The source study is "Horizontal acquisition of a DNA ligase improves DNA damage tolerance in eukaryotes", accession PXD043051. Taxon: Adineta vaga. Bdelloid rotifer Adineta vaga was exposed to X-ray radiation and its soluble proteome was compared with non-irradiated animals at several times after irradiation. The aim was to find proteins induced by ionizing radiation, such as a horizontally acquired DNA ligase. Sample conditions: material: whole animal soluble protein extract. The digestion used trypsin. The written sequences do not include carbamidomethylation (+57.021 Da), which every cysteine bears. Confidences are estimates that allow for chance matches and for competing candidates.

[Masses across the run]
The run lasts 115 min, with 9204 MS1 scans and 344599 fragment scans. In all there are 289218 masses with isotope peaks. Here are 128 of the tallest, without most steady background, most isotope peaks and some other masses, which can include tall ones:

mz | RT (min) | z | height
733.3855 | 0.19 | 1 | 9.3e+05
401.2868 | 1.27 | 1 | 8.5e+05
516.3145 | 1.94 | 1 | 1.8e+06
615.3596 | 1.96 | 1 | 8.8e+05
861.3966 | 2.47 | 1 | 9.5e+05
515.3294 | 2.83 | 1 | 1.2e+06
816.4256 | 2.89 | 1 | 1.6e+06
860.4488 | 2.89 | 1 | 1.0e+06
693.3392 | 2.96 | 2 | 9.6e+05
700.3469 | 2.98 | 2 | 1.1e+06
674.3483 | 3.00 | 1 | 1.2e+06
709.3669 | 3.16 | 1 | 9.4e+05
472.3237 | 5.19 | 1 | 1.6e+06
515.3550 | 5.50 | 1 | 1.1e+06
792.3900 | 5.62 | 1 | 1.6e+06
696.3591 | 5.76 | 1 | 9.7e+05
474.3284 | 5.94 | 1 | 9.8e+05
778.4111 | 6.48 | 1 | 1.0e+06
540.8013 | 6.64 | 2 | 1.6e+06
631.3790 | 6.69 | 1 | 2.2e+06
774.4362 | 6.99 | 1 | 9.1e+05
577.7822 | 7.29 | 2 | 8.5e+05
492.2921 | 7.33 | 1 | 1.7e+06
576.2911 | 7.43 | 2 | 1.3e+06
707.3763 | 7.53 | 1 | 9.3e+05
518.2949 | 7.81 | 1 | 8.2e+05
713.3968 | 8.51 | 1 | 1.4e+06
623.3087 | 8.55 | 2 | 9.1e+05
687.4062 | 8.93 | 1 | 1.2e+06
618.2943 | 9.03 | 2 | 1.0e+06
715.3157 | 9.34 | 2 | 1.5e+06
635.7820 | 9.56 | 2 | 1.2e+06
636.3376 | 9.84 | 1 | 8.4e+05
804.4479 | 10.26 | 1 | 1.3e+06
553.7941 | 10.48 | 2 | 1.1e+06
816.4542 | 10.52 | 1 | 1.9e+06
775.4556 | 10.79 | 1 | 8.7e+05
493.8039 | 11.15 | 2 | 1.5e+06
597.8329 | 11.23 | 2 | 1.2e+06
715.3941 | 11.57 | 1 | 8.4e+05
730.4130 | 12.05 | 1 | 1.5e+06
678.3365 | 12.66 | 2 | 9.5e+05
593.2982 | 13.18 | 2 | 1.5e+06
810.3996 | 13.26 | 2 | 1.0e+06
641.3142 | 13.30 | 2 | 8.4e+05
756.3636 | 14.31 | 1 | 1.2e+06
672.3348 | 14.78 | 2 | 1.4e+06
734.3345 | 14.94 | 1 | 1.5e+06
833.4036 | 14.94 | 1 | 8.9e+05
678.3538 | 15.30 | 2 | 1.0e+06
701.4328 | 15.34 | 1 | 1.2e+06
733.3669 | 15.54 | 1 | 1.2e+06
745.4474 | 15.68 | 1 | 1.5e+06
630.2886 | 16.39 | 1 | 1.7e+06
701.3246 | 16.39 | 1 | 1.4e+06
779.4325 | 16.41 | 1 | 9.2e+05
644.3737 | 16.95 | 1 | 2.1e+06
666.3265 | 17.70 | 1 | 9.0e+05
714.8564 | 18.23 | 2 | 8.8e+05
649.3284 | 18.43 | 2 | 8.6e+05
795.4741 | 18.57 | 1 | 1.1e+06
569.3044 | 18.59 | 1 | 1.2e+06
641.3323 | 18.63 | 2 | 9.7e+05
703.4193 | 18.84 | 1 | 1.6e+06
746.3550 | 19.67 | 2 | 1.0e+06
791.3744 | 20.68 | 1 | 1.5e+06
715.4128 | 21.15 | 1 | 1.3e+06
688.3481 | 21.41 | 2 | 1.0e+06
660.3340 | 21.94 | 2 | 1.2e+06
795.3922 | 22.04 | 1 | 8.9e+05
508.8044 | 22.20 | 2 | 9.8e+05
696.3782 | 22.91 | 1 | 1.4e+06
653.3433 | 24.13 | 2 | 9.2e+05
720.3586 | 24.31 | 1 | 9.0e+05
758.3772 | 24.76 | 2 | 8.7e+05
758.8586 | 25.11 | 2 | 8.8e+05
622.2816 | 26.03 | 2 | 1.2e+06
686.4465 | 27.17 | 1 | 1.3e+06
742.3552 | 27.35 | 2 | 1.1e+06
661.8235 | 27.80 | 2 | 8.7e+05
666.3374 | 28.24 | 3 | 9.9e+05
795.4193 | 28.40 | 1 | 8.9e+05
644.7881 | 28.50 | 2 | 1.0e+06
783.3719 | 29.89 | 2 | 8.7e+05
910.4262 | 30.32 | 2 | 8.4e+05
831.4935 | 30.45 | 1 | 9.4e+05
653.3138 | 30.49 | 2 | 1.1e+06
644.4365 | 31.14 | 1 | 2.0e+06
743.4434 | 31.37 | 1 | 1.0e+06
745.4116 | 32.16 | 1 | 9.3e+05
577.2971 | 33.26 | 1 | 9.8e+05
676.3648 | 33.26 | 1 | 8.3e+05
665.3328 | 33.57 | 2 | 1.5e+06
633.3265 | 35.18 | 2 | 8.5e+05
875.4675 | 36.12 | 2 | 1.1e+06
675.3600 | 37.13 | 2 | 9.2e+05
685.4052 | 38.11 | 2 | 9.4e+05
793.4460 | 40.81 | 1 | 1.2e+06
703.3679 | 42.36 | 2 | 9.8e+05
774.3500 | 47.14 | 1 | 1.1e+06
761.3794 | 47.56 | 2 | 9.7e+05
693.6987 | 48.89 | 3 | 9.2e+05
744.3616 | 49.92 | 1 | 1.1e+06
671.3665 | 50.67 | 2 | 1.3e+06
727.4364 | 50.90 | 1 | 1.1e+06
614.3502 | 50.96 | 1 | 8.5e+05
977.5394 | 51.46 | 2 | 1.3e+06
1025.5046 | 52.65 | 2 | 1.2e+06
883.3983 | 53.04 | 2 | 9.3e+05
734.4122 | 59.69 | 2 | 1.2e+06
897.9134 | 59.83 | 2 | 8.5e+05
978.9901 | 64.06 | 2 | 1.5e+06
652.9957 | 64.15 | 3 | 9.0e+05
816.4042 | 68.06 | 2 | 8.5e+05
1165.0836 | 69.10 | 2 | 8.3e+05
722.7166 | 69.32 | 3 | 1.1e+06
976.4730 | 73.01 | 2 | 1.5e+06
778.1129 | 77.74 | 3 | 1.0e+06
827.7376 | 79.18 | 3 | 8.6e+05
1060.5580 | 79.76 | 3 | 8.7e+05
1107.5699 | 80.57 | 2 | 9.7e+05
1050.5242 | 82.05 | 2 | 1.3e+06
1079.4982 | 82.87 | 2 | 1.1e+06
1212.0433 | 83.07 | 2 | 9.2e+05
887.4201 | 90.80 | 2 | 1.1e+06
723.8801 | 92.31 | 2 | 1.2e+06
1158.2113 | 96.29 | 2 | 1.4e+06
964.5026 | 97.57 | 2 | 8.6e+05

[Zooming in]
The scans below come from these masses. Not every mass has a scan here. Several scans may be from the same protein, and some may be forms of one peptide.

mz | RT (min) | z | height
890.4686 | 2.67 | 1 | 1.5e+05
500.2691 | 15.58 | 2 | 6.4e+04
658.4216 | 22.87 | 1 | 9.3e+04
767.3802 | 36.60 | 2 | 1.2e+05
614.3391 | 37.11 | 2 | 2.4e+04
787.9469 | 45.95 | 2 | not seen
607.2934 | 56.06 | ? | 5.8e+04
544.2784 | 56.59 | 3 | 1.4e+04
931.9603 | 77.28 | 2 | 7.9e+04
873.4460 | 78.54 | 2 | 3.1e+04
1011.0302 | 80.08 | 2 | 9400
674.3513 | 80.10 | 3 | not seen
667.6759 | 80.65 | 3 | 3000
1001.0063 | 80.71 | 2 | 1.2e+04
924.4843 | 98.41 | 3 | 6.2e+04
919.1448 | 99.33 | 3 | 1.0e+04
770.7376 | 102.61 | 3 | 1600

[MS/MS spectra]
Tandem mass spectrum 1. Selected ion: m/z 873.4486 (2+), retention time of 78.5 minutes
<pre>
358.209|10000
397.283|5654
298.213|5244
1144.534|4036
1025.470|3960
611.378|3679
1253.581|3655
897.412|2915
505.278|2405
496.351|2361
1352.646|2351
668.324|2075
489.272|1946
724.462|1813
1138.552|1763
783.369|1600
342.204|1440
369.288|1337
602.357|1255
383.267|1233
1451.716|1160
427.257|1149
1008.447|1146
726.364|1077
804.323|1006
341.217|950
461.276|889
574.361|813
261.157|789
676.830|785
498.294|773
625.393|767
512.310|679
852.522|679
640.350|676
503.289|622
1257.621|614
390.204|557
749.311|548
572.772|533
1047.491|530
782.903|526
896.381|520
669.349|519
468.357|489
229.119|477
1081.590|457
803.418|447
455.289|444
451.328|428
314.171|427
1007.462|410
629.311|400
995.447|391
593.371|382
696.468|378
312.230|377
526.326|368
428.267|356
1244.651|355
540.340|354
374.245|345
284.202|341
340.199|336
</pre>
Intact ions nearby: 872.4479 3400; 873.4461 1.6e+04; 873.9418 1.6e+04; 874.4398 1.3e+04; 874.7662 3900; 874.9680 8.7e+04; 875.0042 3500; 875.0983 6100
Candidate sequences:
  VELFLPDEYPMAPPK (prob. 99%)
From: beta-N-acetylhexosaminidase (XAT740_LOCUS18249, A0A814NY82, Adineta ricciae)
Peak assignments: 341.22 -> y3, 640.35 -> y6, 803.42 -> y7, 1047.49 -> y9, 1144.53 -> y10, 572.77 -> y10 2+, 1257.62 -> y11, 629.31 -> y11 2+, 229.12 -> b2, 342.20 -> b3, 489.27 -> b4, 602.36 -> b5, 461.28 -> a4, 574.36 -> a5

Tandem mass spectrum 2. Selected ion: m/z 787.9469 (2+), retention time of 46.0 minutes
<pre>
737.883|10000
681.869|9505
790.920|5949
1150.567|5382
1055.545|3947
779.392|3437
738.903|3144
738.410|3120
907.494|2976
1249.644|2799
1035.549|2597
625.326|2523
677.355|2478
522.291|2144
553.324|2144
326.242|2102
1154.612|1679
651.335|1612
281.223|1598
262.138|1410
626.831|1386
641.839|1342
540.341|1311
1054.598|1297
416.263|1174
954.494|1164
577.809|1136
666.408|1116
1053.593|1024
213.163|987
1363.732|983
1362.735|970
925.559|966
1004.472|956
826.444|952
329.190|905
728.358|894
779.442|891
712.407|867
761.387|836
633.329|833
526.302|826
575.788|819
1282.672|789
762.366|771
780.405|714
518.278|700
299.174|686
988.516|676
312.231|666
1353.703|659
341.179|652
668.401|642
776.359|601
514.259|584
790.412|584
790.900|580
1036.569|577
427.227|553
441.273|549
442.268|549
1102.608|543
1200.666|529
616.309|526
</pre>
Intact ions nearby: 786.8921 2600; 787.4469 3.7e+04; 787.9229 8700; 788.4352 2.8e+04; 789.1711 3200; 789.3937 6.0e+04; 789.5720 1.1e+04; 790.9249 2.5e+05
Candidate sequences:
  VILVDQKQEFLDK (prob. 99%)
From: Hydroxyacyl-coenzyme A dehydrogenase, mitochondrial (EDS130_LOCUS19973, A0A814P6M6, Adineta ricciae)
Peak assignments: 262.14 -> y2, 522.29 -> y4, 651.34 -> y5, 779.39 -> y6, 907.49 -> y7, 1035.55 -> y8, 518.28 -> y8 2+, 1150.57 -> y9, 575.79 -> y9 2+, 1249.64 -> y10, 625.33 -> y10 2+, 1362.74 -> y11, 681.87 -> y11 2+, 738.41 -> y12 2+, 213.16 -> b2, 326.24 -> b3, 540.34 -> b5, 668.40 -> b6, 1053.59 -> b9, 1200.67 -> b10, 633.33 -> y5-H2O, 761.39 -> y6-H2O, 762.37 -> y6-NH3, 1036.57 -> b9-NH3, 779.44 -> parent-NH3 2+, 441.27 -> internal-ILVD, 514.26 -> internal-QKQE, 1054.60 -> b9 iso1, 1363.73 -> y11 iso1

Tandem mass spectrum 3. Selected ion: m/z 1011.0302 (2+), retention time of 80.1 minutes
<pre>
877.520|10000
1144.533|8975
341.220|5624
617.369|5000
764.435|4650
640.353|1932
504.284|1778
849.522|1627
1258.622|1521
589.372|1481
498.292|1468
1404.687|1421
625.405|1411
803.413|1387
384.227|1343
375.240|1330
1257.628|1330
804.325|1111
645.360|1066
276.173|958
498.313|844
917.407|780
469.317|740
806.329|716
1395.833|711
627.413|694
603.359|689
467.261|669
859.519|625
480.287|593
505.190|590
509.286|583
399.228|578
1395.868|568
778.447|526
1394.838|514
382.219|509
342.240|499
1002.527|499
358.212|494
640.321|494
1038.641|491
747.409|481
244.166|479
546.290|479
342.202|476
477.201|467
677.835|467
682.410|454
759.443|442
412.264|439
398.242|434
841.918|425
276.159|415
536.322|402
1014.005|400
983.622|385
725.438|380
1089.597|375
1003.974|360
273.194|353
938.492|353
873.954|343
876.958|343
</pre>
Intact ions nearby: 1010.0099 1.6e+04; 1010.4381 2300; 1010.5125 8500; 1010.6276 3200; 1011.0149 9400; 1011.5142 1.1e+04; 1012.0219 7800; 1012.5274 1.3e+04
Relative to scan 1, this peptide measures about 275.16 Da heavier. Recurring here: that scan's y3, y6, y7, y10 and y11. Shifted by that mass: scan 1's b2 to 504.28 (b4 here), b3 to 617.37 (b5 here), b4 to 764.44 (b6 here), b5 to 877.52 (b7 here).
Candidate sequences:
  FKVELFLPDEYPMAPPK (prob. 99%)
From: beta-N-acetylhexosaminidase (XAT740_LOCUS18249, A0A814NY82, Adineta ricciae)
Peak assignments: 244.17 -> y2, 341.22 -> y3, 640.35 -> y6, 803.41 -> y7, 1144.53 -> y10, 1257.63 -> y11, 1404.69 -> y12, 276.17 -> b2, 375.24 -> b3, 504.28 -> b4, 617.37 -> b5, 764.44 -> b6, 877.52 -> b7, 1089.60 -> b9, 358.21 -> b3-NH3, 747.41 -> b6-NH3, 859.52 -> b7-H2O, 589.37 -> a5, 849.52 -> a7, 1002.53 -> parent-NH3 2+, 342.20 -> internal-VEL, 1258.62 -> y11 iso1

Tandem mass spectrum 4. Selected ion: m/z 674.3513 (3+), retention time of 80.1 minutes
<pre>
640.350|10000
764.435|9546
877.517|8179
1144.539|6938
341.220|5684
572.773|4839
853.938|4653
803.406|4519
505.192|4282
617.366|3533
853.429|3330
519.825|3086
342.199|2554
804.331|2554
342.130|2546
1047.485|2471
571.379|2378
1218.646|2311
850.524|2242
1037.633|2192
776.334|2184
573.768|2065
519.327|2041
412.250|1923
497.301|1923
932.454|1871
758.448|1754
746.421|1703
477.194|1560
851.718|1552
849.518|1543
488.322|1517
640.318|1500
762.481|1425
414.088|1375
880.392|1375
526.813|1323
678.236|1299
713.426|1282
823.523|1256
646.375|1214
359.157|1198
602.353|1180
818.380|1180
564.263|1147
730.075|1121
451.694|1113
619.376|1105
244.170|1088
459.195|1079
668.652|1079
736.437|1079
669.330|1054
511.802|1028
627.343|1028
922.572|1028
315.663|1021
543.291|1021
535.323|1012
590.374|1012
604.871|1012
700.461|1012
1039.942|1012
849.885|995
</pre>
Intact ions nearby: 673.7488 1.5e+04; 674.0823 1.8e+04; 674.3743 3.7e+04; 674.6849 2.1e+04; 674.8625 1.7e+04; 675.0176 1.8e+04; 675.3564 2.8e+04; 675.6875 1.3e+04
Same neutral mass as scan 3, at another charge and at about the same time. Shared peaks include that scan's b5, b6, b7, y2, y3, y6, y7 and y10.
Candidate sequences:
  FKVELFLPDEYPMAPPK (prob. 99%)
From: beta-N-acetylhexosaminidase (XAT740_LOCUS18249, A0A814NY82, Adineta ricciae)
Peak assignments: 244.17 -> y2, 341.22 -> y3, 412.25 -> y4, 543.29 -> y5, 640.35 -> y6, 803.41 -> y7, 932.45 -> y8, 1047.49 -> y9, 1144.54 -> y10, 572.77 -> y10 2+, 617.37 -> b5, 764.44 -> b6, 877.52 -> b7, 1218.65 -> b10, 564.26 -> y10-NH3 2+, 746.42 -> b6-H2O, 736.44 -> a6, 342.13 -> internal-PDE, 505.19 -> internal-PDEY

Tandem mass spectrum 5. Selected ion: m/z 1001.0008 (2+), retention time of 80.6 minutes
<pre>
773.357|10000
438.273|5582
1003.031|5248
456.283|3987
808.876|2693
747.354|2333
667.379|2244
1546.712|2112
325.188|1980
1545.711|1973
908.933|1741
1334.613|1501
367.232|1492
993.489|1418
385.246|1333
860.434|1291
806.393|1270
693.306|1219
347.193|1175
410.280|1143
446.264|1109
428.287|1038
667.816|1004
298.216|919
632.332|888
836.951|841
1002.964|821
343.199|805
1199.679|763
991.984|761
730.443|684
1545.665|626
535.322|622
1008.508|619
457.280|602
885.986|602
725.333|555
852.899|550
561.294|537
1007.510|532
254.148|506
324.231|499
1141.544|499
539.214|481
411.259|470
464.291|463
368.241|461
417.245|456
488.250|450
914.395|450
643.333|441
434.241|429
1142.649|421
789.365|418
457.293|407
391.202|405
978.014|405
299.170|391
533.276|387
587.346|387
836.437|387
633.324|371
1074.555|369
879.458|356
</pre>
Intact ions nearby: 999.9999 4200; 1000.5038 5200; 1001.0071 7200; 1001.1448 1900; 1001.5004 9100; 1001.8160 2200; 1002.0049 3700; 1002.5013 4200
Candidate sequences:
  ALLSAPNPDDFLDADVAEK (prob. 99%)
From: beta-N-acetylhexosaminidase (XAT740_LOCUS18249, A0A814NY82, Adineta ricciae)
Peak assignments: 347.19 -> y3, 446.26 -> y4, 561.29 -> y5, 632.33 -> y6, 747.35 -> y7, 860.43 -> y8, 1007.51 -> y9, 1334.61 -> y12, 667.82 -> y12 2+, 1545.71 -> y14, 773.36 -> y14 2+, 808.88 -> y15 2+, 908.93 -> y17 2+, 298.22 -> b3, 385.25 -> b4, 456.28 -> b5, 667.38 -> b7, 879.46 -> b9, 1141.54 -> b11, 367.23 -> b4-H2O, 438.27 -> b5-H2O, 535.32 -> b6-H2O, 428.29 -> a5, 991.98 -> parent-H2O 2+, 539.21 -> internal-PNPDD, 1008.51 -> y9 iso1, 1546.71 -> y14 iso1

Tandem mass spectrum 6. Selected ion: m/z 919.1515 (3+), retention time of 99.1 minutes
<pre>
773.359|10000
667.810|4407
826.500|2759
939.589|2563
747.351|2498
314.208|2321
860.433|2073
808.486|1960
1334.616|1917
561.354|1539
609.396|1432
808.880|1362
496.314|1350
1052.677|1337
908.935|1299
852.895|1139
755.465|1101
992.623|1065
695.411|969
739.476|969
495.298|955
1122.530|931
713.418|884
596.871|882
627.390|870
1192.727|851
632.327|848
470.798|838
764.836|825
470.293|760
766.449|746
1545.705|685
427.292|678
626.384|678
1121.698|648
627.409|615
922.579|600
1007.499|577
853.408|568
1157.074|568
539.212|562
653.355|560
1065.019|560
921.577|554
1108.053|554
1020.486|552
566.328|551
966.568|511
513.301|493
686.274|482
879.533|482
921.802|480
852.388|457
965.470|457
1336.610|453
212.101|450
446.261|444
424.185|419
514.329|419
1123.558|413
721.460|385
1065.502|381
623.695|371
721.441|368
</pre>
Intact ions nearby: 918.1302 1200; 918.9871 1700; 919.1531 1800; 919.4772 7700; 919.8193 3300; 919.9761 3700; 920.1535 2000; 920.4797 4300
Compared with scan 5, the neutral mass is about 754.45 Da heavier. Recurring here: that scan's y8, y9, y12, y12 2+, y14, y14 2+, y15 2+ and y17 2+. Shifted by that mass: scan 5's b3 to 1052.68 (b10 here).
Candidate sequences:
  TVLLSIQALLSAPNPDDFLDADVAEK (prob. 99%)
From: beta-N-acetylhexosaminidase (XAT740_LOCUS18249, A0A814NY82, Adineta ricciae)
Peak assignments: 446.26 -> y4, 632.33 -> y6, 747.35 -> y7, 860.43 -> y8, 1007.50 -> y9, 1122.53 -> y10, 1334.62 -> y12, 667.81 -> y12 2+, 1545.71 -> y14, 773.36 -> y14 2+, 808.88 -> y15 2+, 852.39 -> y16 2+, 908.94 -> y17 2+, 965.47 -> y18 2+, 1065.02 -> y20 2+, 314.21 -> b3, 427.29 -> b4, 514.33 -> b5, 627.41 -> b6, 755.47 -> b7, 826.50 -> b8, 939.59 -> b9, 1052.68 -> b10, 764.84 -> y14-NH3 2+, 496.31 -> b5-H2O, 609.40 -> b6-H2O, 808.49 -> b8-H2O, 921.58 -> b9-H2O, 1121.70 -> b11-H2O, 1192.73 -> b12-H2O, 424.19 -> internal-PNPD, 539.21 -> internal-PNPDD, 686.27 -> internal-PNPDDF, 922.58 -> b9-H2O iso1

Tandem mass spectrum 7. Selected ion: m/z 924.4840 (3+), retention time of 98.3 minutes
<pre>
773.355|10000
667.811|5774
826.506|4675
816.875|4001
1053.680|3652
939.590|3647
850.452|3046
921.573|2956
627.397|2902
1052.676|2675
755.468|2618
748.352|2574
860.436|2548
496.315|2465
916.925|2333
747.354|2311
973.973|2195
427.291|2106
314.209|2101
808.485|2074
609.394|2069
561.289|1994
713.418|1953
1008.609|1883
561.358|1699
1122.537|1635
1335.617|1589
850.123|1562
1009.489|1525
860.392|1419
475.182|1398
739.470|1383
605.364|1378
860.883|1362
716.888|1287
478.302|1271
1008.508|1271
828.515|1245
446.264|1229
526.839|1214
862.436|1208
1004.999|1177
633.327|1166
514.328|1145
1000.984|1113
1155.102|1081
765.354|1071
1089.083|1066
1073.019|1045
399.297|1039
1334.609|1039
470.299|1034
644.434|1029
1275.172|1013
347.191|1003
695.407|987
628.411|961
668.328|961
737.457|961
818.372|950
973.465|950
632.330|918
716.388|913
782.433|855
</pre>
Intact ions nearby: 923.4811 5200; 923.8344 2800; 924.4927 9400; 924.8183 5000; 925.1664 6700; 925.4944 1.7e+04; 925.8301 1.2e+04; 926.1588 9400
Candidate sequences:
  TVLLSIQALLSAP(ox)NPDDFLDADVAEK (prob. 40%)
From: beta-N-acetylhexosaminidase (XAT740_LOCUS18249, A0A814NY82, Adineta ricciae), if the peptide is right
Peak assignments: 347.19 -> y3, 446.26 -> y4, 561.29 -> y5, 632.33 -> y6, 747.35 -> y7, 860.44 -> y8, 1122.54 -> y10, 1334.61 -> y12, 667.81 -> y12 2+, 816.88 -> y15 2+, 860.39 -> y16 2+, 916.93 -> y17 2+, 973.47 -> y18 2+, 1073.02 -> y20 2+, 314.21 -> b3, 427.29 -> b4, 514.33 -> b5, 755.47 -> b7, 826.51 -> b8, 939.59 -> b9, 1052.68 -> b10, 496.32 -> b5-H2O, 609.39 -> b6-H2O, 737.46 -> b7-H2O, 808.49 -> b8-H2O, 921.57 -> b9-H2O, 399.30 -> a4, 475.18 -> internal-PDDF, 973.97 -> y18 2+ iso1, 1335.62 -> y12 iso1

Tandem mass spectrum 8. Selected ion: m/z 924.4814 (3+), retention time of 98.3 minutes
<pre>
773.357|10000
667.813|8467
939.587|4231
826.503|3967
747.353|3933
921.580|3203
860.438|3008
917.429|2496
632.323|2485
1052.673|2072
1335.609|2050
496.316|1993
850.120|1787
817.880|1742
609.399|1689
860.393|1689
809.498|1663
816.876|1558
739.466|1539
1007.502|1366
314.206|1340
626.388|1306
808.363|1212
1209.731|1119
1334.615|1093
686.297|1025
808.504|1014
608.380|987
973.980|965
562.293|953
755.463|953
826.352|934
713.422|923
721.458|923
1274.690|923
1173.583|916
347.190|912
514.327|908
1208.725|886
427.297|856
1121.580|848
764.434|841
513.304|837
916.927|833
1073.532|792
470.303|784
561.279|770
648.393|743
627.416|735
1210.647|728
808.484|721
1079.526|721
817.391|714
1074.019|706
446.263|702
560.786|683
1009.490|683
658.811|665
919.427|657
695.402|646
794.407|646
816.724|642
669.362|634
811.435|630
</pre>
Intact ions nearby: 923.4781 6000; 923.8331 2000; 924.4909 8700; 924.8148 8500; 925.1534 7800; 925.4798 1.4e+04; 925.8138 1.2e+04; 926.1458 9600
Candidate sequences: unidentified

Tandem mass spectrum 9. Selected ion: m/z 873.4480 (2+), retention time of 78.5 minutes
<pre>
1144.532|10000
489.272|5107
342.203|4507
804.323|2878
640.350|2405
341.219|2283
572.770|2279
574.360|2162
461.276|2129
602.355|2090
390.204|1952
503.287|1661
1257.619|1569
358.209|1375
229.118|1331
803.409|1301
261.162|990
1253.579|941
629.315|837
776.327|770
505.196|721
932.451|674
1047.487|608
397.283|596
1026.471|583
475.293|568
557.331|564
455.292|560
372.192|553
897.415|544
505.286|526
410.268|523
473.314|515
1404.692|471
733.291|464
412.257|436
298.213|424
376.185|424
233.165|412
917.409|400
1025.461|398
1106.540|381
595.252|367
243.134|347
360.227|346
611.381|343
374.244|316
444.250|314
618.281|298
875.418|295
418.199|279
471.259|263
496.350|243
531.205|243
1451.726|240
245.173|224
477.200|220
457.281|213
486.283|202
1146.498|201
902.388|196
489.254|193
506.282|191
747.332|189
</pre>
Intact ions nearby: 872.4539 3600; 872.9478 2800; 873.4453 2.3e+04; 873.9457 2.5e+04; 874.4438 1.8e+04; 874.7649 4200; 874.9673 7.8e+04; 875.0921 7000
Same precursor as scan 1 and at about the same time. The peaks in common include scan 1's y3, y6, y7, y9, y10, y10 2+, y11 and y11 2+.
Candidate sequences:
  VELFLPDEYPMAPPK (prob. 99%)
From: beta-N-acetylhexosaminidase (XAT740_LOCUS18249, A0A814NY82, Adineta ricciae)
Peak assignments: 341.22 -> y3, 412.26 -> y4, 640.35 -> y6, 803.41 -> y7, 932.45 -> y8, 1047.49 -> y9, 1144.53 -> y10, 572.77 -> y10 2+, 1257.62 -> y11, 629.32 -> y11 2+, 1404.69 -> y12, 229.12 -> b2, 342.20 -> b3, 489.27 -> b4, 602.36 -> b5, 1106.54 -> b9, 471.26 -> b4-H2O, 461.28 -> a4, 574.36 -> a5, 233.17 -> internal-LF-CO, 243.13 -> internal-EL, 261.16 -> internal-LF, 372.19 -> internal-ELF-H2O, 374.24 -> internal-LFL, 390.20 -> internal-ELF, 503.29 -> internal-ELFL, 505.20 -> internal-PDEY, 733.29 -> internal-PDEYPM

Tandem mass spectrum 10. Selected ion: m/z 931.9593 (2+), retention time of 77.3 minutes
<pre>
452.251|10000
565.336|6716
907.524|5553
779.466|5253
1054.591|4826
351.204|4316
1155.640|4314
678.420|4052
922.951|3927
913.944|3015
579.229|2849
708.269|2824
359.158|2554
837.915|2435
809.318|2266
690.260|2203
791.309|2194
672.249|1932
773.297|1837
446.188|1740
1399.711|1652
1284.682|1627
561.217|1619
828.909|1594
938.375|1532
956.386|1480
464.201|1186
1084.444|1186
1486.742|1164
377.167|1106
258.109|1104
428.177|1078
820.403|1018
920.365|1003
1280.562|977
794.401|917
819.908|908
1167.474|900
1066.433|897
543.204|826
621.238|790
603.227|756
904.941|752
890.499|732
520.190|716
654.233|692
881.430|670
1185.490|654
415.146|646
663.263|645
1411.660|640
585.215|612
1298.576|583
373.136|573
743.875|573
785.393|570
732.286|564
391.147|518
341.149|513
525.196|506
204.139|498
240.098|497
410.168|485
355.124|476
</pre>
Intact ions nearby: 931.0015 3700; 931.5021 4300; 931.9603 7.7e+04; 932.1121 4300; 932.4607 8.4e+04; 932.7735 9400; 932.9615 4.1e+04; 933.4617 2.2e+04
Candidate sequences:
  TSSTSDETFQIMLAFGK (prob. 90%)
From: a variant or close relative of Hydroxyacyl-coenzyme A dehydrogenase, mitochondrial (EDS130_LOCUS19973, A0A814P6M6, Adineta ricciae)
Peak assignments: 204.14 -> y2, 351.20 -> y3, 779.47 -> y7, 907.52 -> y8, 1054.59 -> y9, 1155.64 -> y10, 1284.68 -> y11, 1399.71 -> y12, 1486.74 -> y13, 743.88 -> y13 2+, 794.40 -> y14 2+, 837.92 -> y15 2+, 881.43 -> y16 2+, 377.17 -> b4, 464.20 -> b5, 579.23 -> b6, 708.27 -> b7, 809.32 -> b8, 956.39 -> b9, 1084.44 -> b10, 890.50 -> y8-NH3, 785.39 -> y14-H2O 2+, 828.91 -> y15-H2O 2+, 258.11 -> b3-H2O, 359.16 -> b4-H2O, 446.19 -> b5-H2O, 561.22 -> b6-H2O, 690.26 -> b7-H2O, 791.31 -> b8-H2O, 938.38 -> b9-H2O, 1066.43 -> b10-H2O, 922.95 -> parent-H2O 2+, 391.15 -> internal-STSD

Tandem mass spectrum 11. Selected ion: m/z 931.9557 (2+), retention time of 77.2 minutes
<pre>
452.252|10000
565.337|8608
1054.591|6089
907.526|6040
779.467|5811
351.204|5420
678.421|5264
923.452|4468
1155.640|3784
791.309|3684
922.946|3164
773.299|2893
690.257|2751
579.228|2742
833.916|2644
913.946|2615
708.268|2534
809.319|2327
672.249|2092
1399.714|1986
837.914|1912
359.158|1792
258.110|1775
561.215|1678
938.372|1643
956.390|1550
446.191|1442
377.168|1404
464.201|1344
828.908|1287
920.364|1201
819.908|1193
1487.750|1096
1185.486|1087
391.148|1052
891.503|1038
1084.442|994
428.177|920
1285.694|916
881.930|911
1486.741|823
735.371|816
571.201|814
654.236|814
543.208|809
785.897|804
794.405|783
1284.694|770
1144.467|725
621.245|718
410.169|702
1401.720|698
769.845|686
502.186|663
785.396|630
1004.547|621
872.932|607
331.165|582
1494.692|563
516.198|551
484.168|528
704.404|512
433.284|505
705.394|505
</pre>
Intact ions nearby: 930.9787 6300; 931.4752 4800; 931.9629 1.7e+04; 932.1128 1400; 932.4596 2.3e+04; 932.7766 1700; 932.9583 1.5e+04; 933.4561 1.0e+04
Same precursor as scan 10 and at about the same time. Recurring here: that scan's y8, y9, y10, y11, y12, y13, y14 2+ and y15 2+.
Candidate sequences:
  TSSTSDETFQIMLAFGK (prob. 90%)
From: a variant or close relative of Hydroxyacyl-coenzyme A dehydrogenase, mitochondrial (EDS130_LOCUS19973, A0A814P6M6, Adineta ricciae)
Peak assignments: 351.20 -> y3, 779.47 -> y7, 907.53 -> y8, 1054.59 -> y9, 1155.64 -> y10, 1284.69 -> y11, 1399.71 -> y12, 1486.74 -> y13, 794.41 -> y14 2+, 837.91 -> y15 2+, 377.17 -> b4, 464.20 -> b5, 579.23 -> b6, 708.27 -> b7, 809.32 -> b8, 956.39 -> b9, 1084.44 -> b10, 735.37 -> y13-NH3 2+, 785.40 -> y14-H2O 2+, 828.91 -> y15-H2O 2+, 258.11 -> b3-H2O, 359.16 -> b4-H2O, 446.19 -> b5-H2O, 561.22 -> b6-H2O, 690.26 -> b7-H2O, 791.31 -> b8-H2O, 938.37 -> b9-H2O, 1494.69 -> b14-H2O, 922.95 -> parent-H2O 2+, 923.45 -> parent-NH3 2+, 391.15 -> internal-STSD, 785.90 -> y14-H2O 2+ iso1, 1285.69 -> y11 iso1, 1487.75 -> y13 iso1

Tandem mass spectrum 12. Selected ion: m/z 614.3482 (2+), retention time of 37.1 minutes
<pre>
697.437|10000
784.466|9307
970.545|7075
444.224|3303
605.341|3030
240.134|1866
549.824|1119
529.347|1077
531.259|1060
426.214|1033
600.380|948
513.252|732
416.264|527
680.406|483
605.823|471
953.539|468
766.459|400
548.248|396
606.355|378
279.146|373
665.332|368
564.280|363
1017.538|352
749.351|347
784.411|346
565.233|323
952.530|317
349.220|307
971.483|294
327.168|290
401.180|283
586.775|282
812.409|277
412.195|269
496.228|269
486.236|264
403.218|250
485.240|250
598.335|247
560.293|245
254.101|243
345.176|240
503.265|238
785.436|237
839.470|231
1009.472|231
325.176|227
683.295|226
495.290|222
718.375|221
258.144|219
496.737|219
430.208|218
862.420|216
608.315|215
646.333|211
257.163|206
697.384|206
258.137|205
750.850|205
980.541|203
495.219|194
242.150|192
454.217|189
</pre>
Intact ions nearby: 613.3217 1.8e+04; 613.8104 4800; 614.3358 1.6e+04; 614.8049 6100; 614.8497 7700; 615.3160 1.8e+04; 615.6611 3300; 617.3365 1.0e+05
Candidate sequences:
  EKWSPALQIR (prob. 99%)
From: beta-N-acetylhexosaminidase (XAT740_LOCUS18249, A0A814NY82, Adineta ricciae)
Peak assignments: 416.26 -> y3, 529.35 -> y4, 600.38 -> y5, 697.44 -> y6, 349.22 -> y6 2+, 784.47 -> y7, 970.55 -> y8, 549.82 -> y9 2+, 258.14 -> b2, 444.22 -> b3, 531.26 -> b4, 680.41 -> y6-NH3, 766.46 -> y7-H2O, 952.53 -> y8-H2O, 953.54 -> y8-NH3, 240.13 -> b2-H2O, 426.21 -> b3-H2O, 513.25 -> b4-H2O, 605.34 -> parent-H2O 2+, 605.82 -> parent-NH3 2+, 242.15 -> internal-LQ

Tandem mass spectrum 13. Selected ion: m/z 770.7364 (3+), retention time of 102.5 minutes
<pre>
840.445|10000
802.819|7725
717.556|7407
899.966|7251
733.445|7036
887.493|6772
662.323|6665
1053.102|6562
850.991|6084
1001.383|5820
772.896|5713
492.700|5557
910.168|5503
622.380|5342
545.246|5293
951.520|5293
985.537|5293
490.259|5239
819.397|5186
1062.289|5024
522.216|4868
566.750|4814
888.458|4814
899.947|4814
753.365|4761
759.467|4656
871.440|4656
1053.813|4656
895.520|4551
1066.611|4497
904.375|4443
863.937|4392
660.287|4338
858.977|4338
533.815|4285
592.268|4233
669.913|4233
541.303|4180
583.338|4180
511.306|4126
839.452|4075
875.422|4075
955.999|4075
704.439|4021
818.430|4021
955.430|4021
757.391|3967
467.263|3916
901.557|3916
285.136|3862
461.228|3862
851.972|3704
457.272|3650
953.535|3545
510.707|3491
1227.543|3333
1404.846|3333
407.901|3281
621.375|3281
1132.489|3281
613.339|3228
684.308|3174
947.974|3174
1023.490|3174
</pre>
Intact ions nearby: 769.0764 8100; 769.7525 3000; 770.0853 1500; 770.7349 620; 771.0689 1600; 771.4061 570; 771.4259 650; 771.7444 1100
Candidate sequences: no confident match

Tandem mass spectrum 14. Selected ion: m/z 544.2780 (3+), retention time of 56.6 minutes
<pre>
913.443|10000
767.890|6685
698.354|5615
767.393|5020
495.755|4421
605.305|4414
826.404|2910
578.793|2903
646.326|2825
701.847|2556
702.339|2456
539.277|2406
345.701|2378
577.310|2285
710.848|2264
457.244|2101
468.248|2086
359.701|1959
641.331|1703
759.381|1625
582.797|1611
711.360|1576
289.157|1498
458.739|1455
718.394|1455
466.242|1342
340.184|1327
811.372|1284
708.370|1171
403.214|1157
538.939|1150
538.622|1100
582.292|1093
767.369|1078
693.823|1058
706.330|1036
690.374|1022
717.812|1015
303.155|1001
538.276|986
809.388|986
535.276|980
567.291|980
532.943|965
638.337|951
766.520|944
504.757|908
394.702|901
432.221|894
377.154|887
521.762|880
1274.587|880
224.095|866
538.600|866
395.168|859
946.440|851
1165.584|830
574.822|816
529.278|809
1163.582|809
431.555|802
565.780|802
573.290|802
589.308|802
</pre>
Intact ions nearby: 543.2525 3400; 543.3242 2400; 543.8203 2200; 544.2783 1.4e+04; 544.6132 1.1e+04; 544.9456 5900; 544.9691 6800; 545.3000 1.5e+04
Candidate sequences:
  SRKSSTASSATTYQR (prob. 60%)
From: Uncharacterized protein (XAT740_LOCUS20543, A0A814S7N6, Adineta ricciae), if the peptide is right
Peak assignments: 466.24 -> y3, 567.29 -> y4, 826.40 -> y7, 913.44 -> y8, 718.39 -> b7, 359.70 -> b7 2+, 403.21 -> b8 2+, 1165.58 -> b12, 809.39 -> y7-NH3, 529.28 -> b5-NH3, 394.70 -> b8-NH3 2+, 538.28 -> parent-H2O 3+, 538.60 -> parent-NH3 3+, 538.94 -> parent-NH3 3+ iso1

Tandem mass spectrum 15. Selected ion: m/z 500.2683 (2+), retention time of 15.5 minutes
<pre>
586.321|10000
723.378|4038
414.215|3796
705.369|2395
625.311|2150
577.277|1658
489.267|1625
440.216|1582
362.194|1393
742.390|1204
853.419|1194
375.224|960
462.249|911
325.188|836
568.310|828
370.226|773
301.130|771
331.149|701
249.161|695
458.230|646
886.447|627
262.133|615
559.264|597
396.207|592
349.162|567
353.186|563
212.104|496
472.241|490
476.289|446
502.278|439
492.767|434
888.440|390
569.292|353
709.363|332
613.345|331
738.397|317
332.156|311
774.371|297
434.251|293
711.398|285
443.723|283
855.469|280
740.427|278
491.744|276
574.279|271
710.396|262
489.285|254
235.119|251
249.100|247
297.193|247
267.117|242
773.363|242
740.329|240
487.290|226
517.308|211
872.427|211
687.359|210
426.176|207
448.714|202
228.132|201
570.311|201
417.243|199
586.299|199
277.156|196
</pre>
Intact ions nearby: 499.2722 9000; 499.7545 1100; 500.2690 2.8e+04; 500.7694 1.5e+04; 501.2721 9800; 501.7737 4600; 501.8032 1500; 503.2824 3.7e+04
Candidate sequences:
  LYHPNIDK (prob. 95%)
From: beta-N-acetylhexosaminidase (XAT740_LOCUS18249, A0A814NY82, Adineta ricciae)
Peak assignments: 375.22 -> y3, 489.27 -> y4, 586.32 -> y5, 723.38 -> y6, 362.19 -> y6 2+, 886.45 -> y7, 443.72 -> y7 2+, 277.16 -> b2, 414.22 -> b3, 625.31 -> b5, 738.40 -> b6, 853.42 -> b7, 472.24 -> y4-NH3, 568.31 -> y5-H2O, 569.29 -> y5-NH3, 705.37 -> y6-H2O, 353.19 -> y6-H2O 2+, 396.21 -> b3-H2O, 249.16 -> a2, 710.40 -> a6, 212.10 -> internal-PN, 235.12 -> internal-HP, 301.13 -> internal-YH, 325.19 -> internal-PNI, 349.16 -> internal-HPN, 440.22 -> internal-PNID, 462.25 -> internal-HPNI

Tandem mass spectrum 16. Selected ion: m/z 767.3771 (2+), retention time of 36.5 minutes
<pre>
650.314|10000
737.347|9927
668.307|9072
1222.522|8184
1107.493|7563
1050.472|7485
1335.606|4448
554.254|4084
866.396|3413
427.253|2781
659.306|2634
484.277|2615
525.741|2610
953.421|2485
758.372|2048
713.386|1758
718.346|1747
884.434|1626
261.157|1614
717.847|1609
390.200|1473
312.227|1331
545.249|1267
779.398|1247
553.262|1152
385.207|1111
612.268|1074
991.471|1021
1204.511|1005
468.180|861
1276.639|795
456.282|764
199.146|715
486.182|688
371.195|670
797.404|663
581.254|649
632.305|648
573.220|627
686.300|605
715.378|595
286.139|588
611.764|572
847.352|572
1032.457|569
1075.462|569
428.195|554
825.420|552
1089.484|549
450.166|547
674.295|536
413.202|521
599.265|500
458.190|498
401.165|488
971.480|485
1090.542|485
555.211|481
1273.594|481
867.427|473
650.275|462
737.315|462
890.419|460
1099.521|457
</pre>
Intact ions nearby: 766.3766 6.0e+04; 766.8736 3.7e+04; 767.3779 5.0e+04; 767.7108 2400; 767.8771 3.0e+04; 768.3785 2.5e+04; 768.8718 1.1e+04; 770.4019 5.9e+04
Candidate sequences:
  VVIDGPSESPYEGGK (prob. 99%)
From: beta-N-acetylhexosaminidase (XAT740_LOCUS18249, A0A814NY82, Adineta ricciae)
Peak assignments: 261.16 -> y3, 390.20 -> y4, 553.26 -> y5, 650.31 -> y6, 737.35 -> y7, 866.40 -> y8, 953.42 -> y9, 1050.47 -> y10, 525.74 -> y10 2+, 1107.49 -> y11, 554.25 -> y11 2+, 1222.52 -> y12, 611.76 -> y12 2+, 1335.61 -> y13, 668.31 -> y13 2+, 717.85 -> y14 2+, 199.15 -> b2, 312.23 -> b3, 427.25 -> b4, 484.28 -> b5, 797.40 -> b8, 884.43 -> b9, 1273.59 -> b12, 632.31 -> y6-H2O, 1032.46 -> y10-H2O, 1089.48 -> y11-H2O, 545.25 -> y11-H2O 2+, 1204.51 -> y12-H2O, 659.31 -> y13-H2O 2+, 779.40 -> b8-H2O, 456.28 -> a5, 758.37 -> parent-H2O 2+, 286.14 -> internal-IDG, 385.21 -> internal-VIDG, 401.17 -> internal-PSES, 718.35 -> y14 2+ iso1

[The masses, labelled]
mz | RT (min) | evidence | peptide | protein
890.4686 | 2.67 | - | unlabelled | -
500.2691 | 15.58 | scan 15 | LYHPNIDK | beta-N-acetylhexosaminidase (A0A814NY82)
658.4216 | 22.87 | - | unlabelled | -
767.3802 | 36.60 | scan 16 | VVIDGPSESPYEGGK | beta-N-acetylhexosaminidase (A0A814NY82)
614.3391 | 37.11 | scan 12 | EKWSPALQIR | beta-N-acetylhexosaminidase (A0A814NY82)
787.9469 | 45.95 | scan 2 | VILVDQKQEFLDK | Hydroxyacyl-coenzyme A dehydrogenase, mitochondrial (A0A814P6M6)
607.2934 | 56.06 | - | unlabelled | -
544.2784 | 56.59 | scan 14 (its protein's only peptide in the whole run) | SRKSSTASSATTYQR (uncertain) | Uncharacterized protein (A0A814S7N6), if the peptide is right (rests on one peptide)
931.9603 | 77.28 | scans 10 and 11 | TSSTSDETFQIMLAFGK | a variant or close relative of Hydroxyacyl-coenzyme A dehydrogenase, mitochondrial (A0A814P6M6)
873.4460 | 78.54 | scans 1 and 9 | VELFLPDEYPMAPPK | beta-N-acetylhexosaminidase (A0A814NY82)
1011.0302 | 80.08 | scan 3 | FKVELFLPDEYPMAPPK | beta-N-acetylhexosaminidase (A0A814NY82)
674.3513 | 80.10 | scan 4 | FKVELFLPDEYPMAPPK | beta-N-acetylhexosaminidase (A0A814NY82)
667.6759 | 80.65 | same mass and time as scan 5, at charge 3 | ALLSAPNPDDFLDADVAEK | beta-N-acetylhexosaminidase (A0A814NY82)
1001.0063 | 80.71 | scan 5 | ALLSAPNPDDFLDADVAEK | beta-N-acetylhexosaminidase (A0A814NY82)
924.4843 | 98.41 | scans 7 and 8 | TVLLSIQALLSAP(ox)NPDDFLDADVAEK (only a guess) | beta-N-acetylhexosaminidase (A0A814NY82), if the peptide is right
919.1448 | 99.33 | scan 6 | TVLLSIQALLSAPNPDDFLDADVAEK | beta-N-acetylhexosaminidase (A0A814NY82)
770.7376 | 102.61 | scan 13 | unlabelled | -

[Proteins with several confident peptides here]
- Scans 1, 3, 4, 5, 6, 9, 12, 15 and 16: 7 peptides of beta-N-acetylhexosaminidase (XAT740_LOCUS18249, A0A814NY82, Adineta ricciae). These scans cover residues 40-71, 78-85 and 96-131 of its 652 residues. Scan 7 may belong here too.
- Scans 2, 10 and 11: 2 peptides of Hydroxyacyl-coenzyme A dehydrogenase, mitochondrial (EDS130_LOCUS19973, A0A814P6M6, Adineta ricciae) or of its close relatives.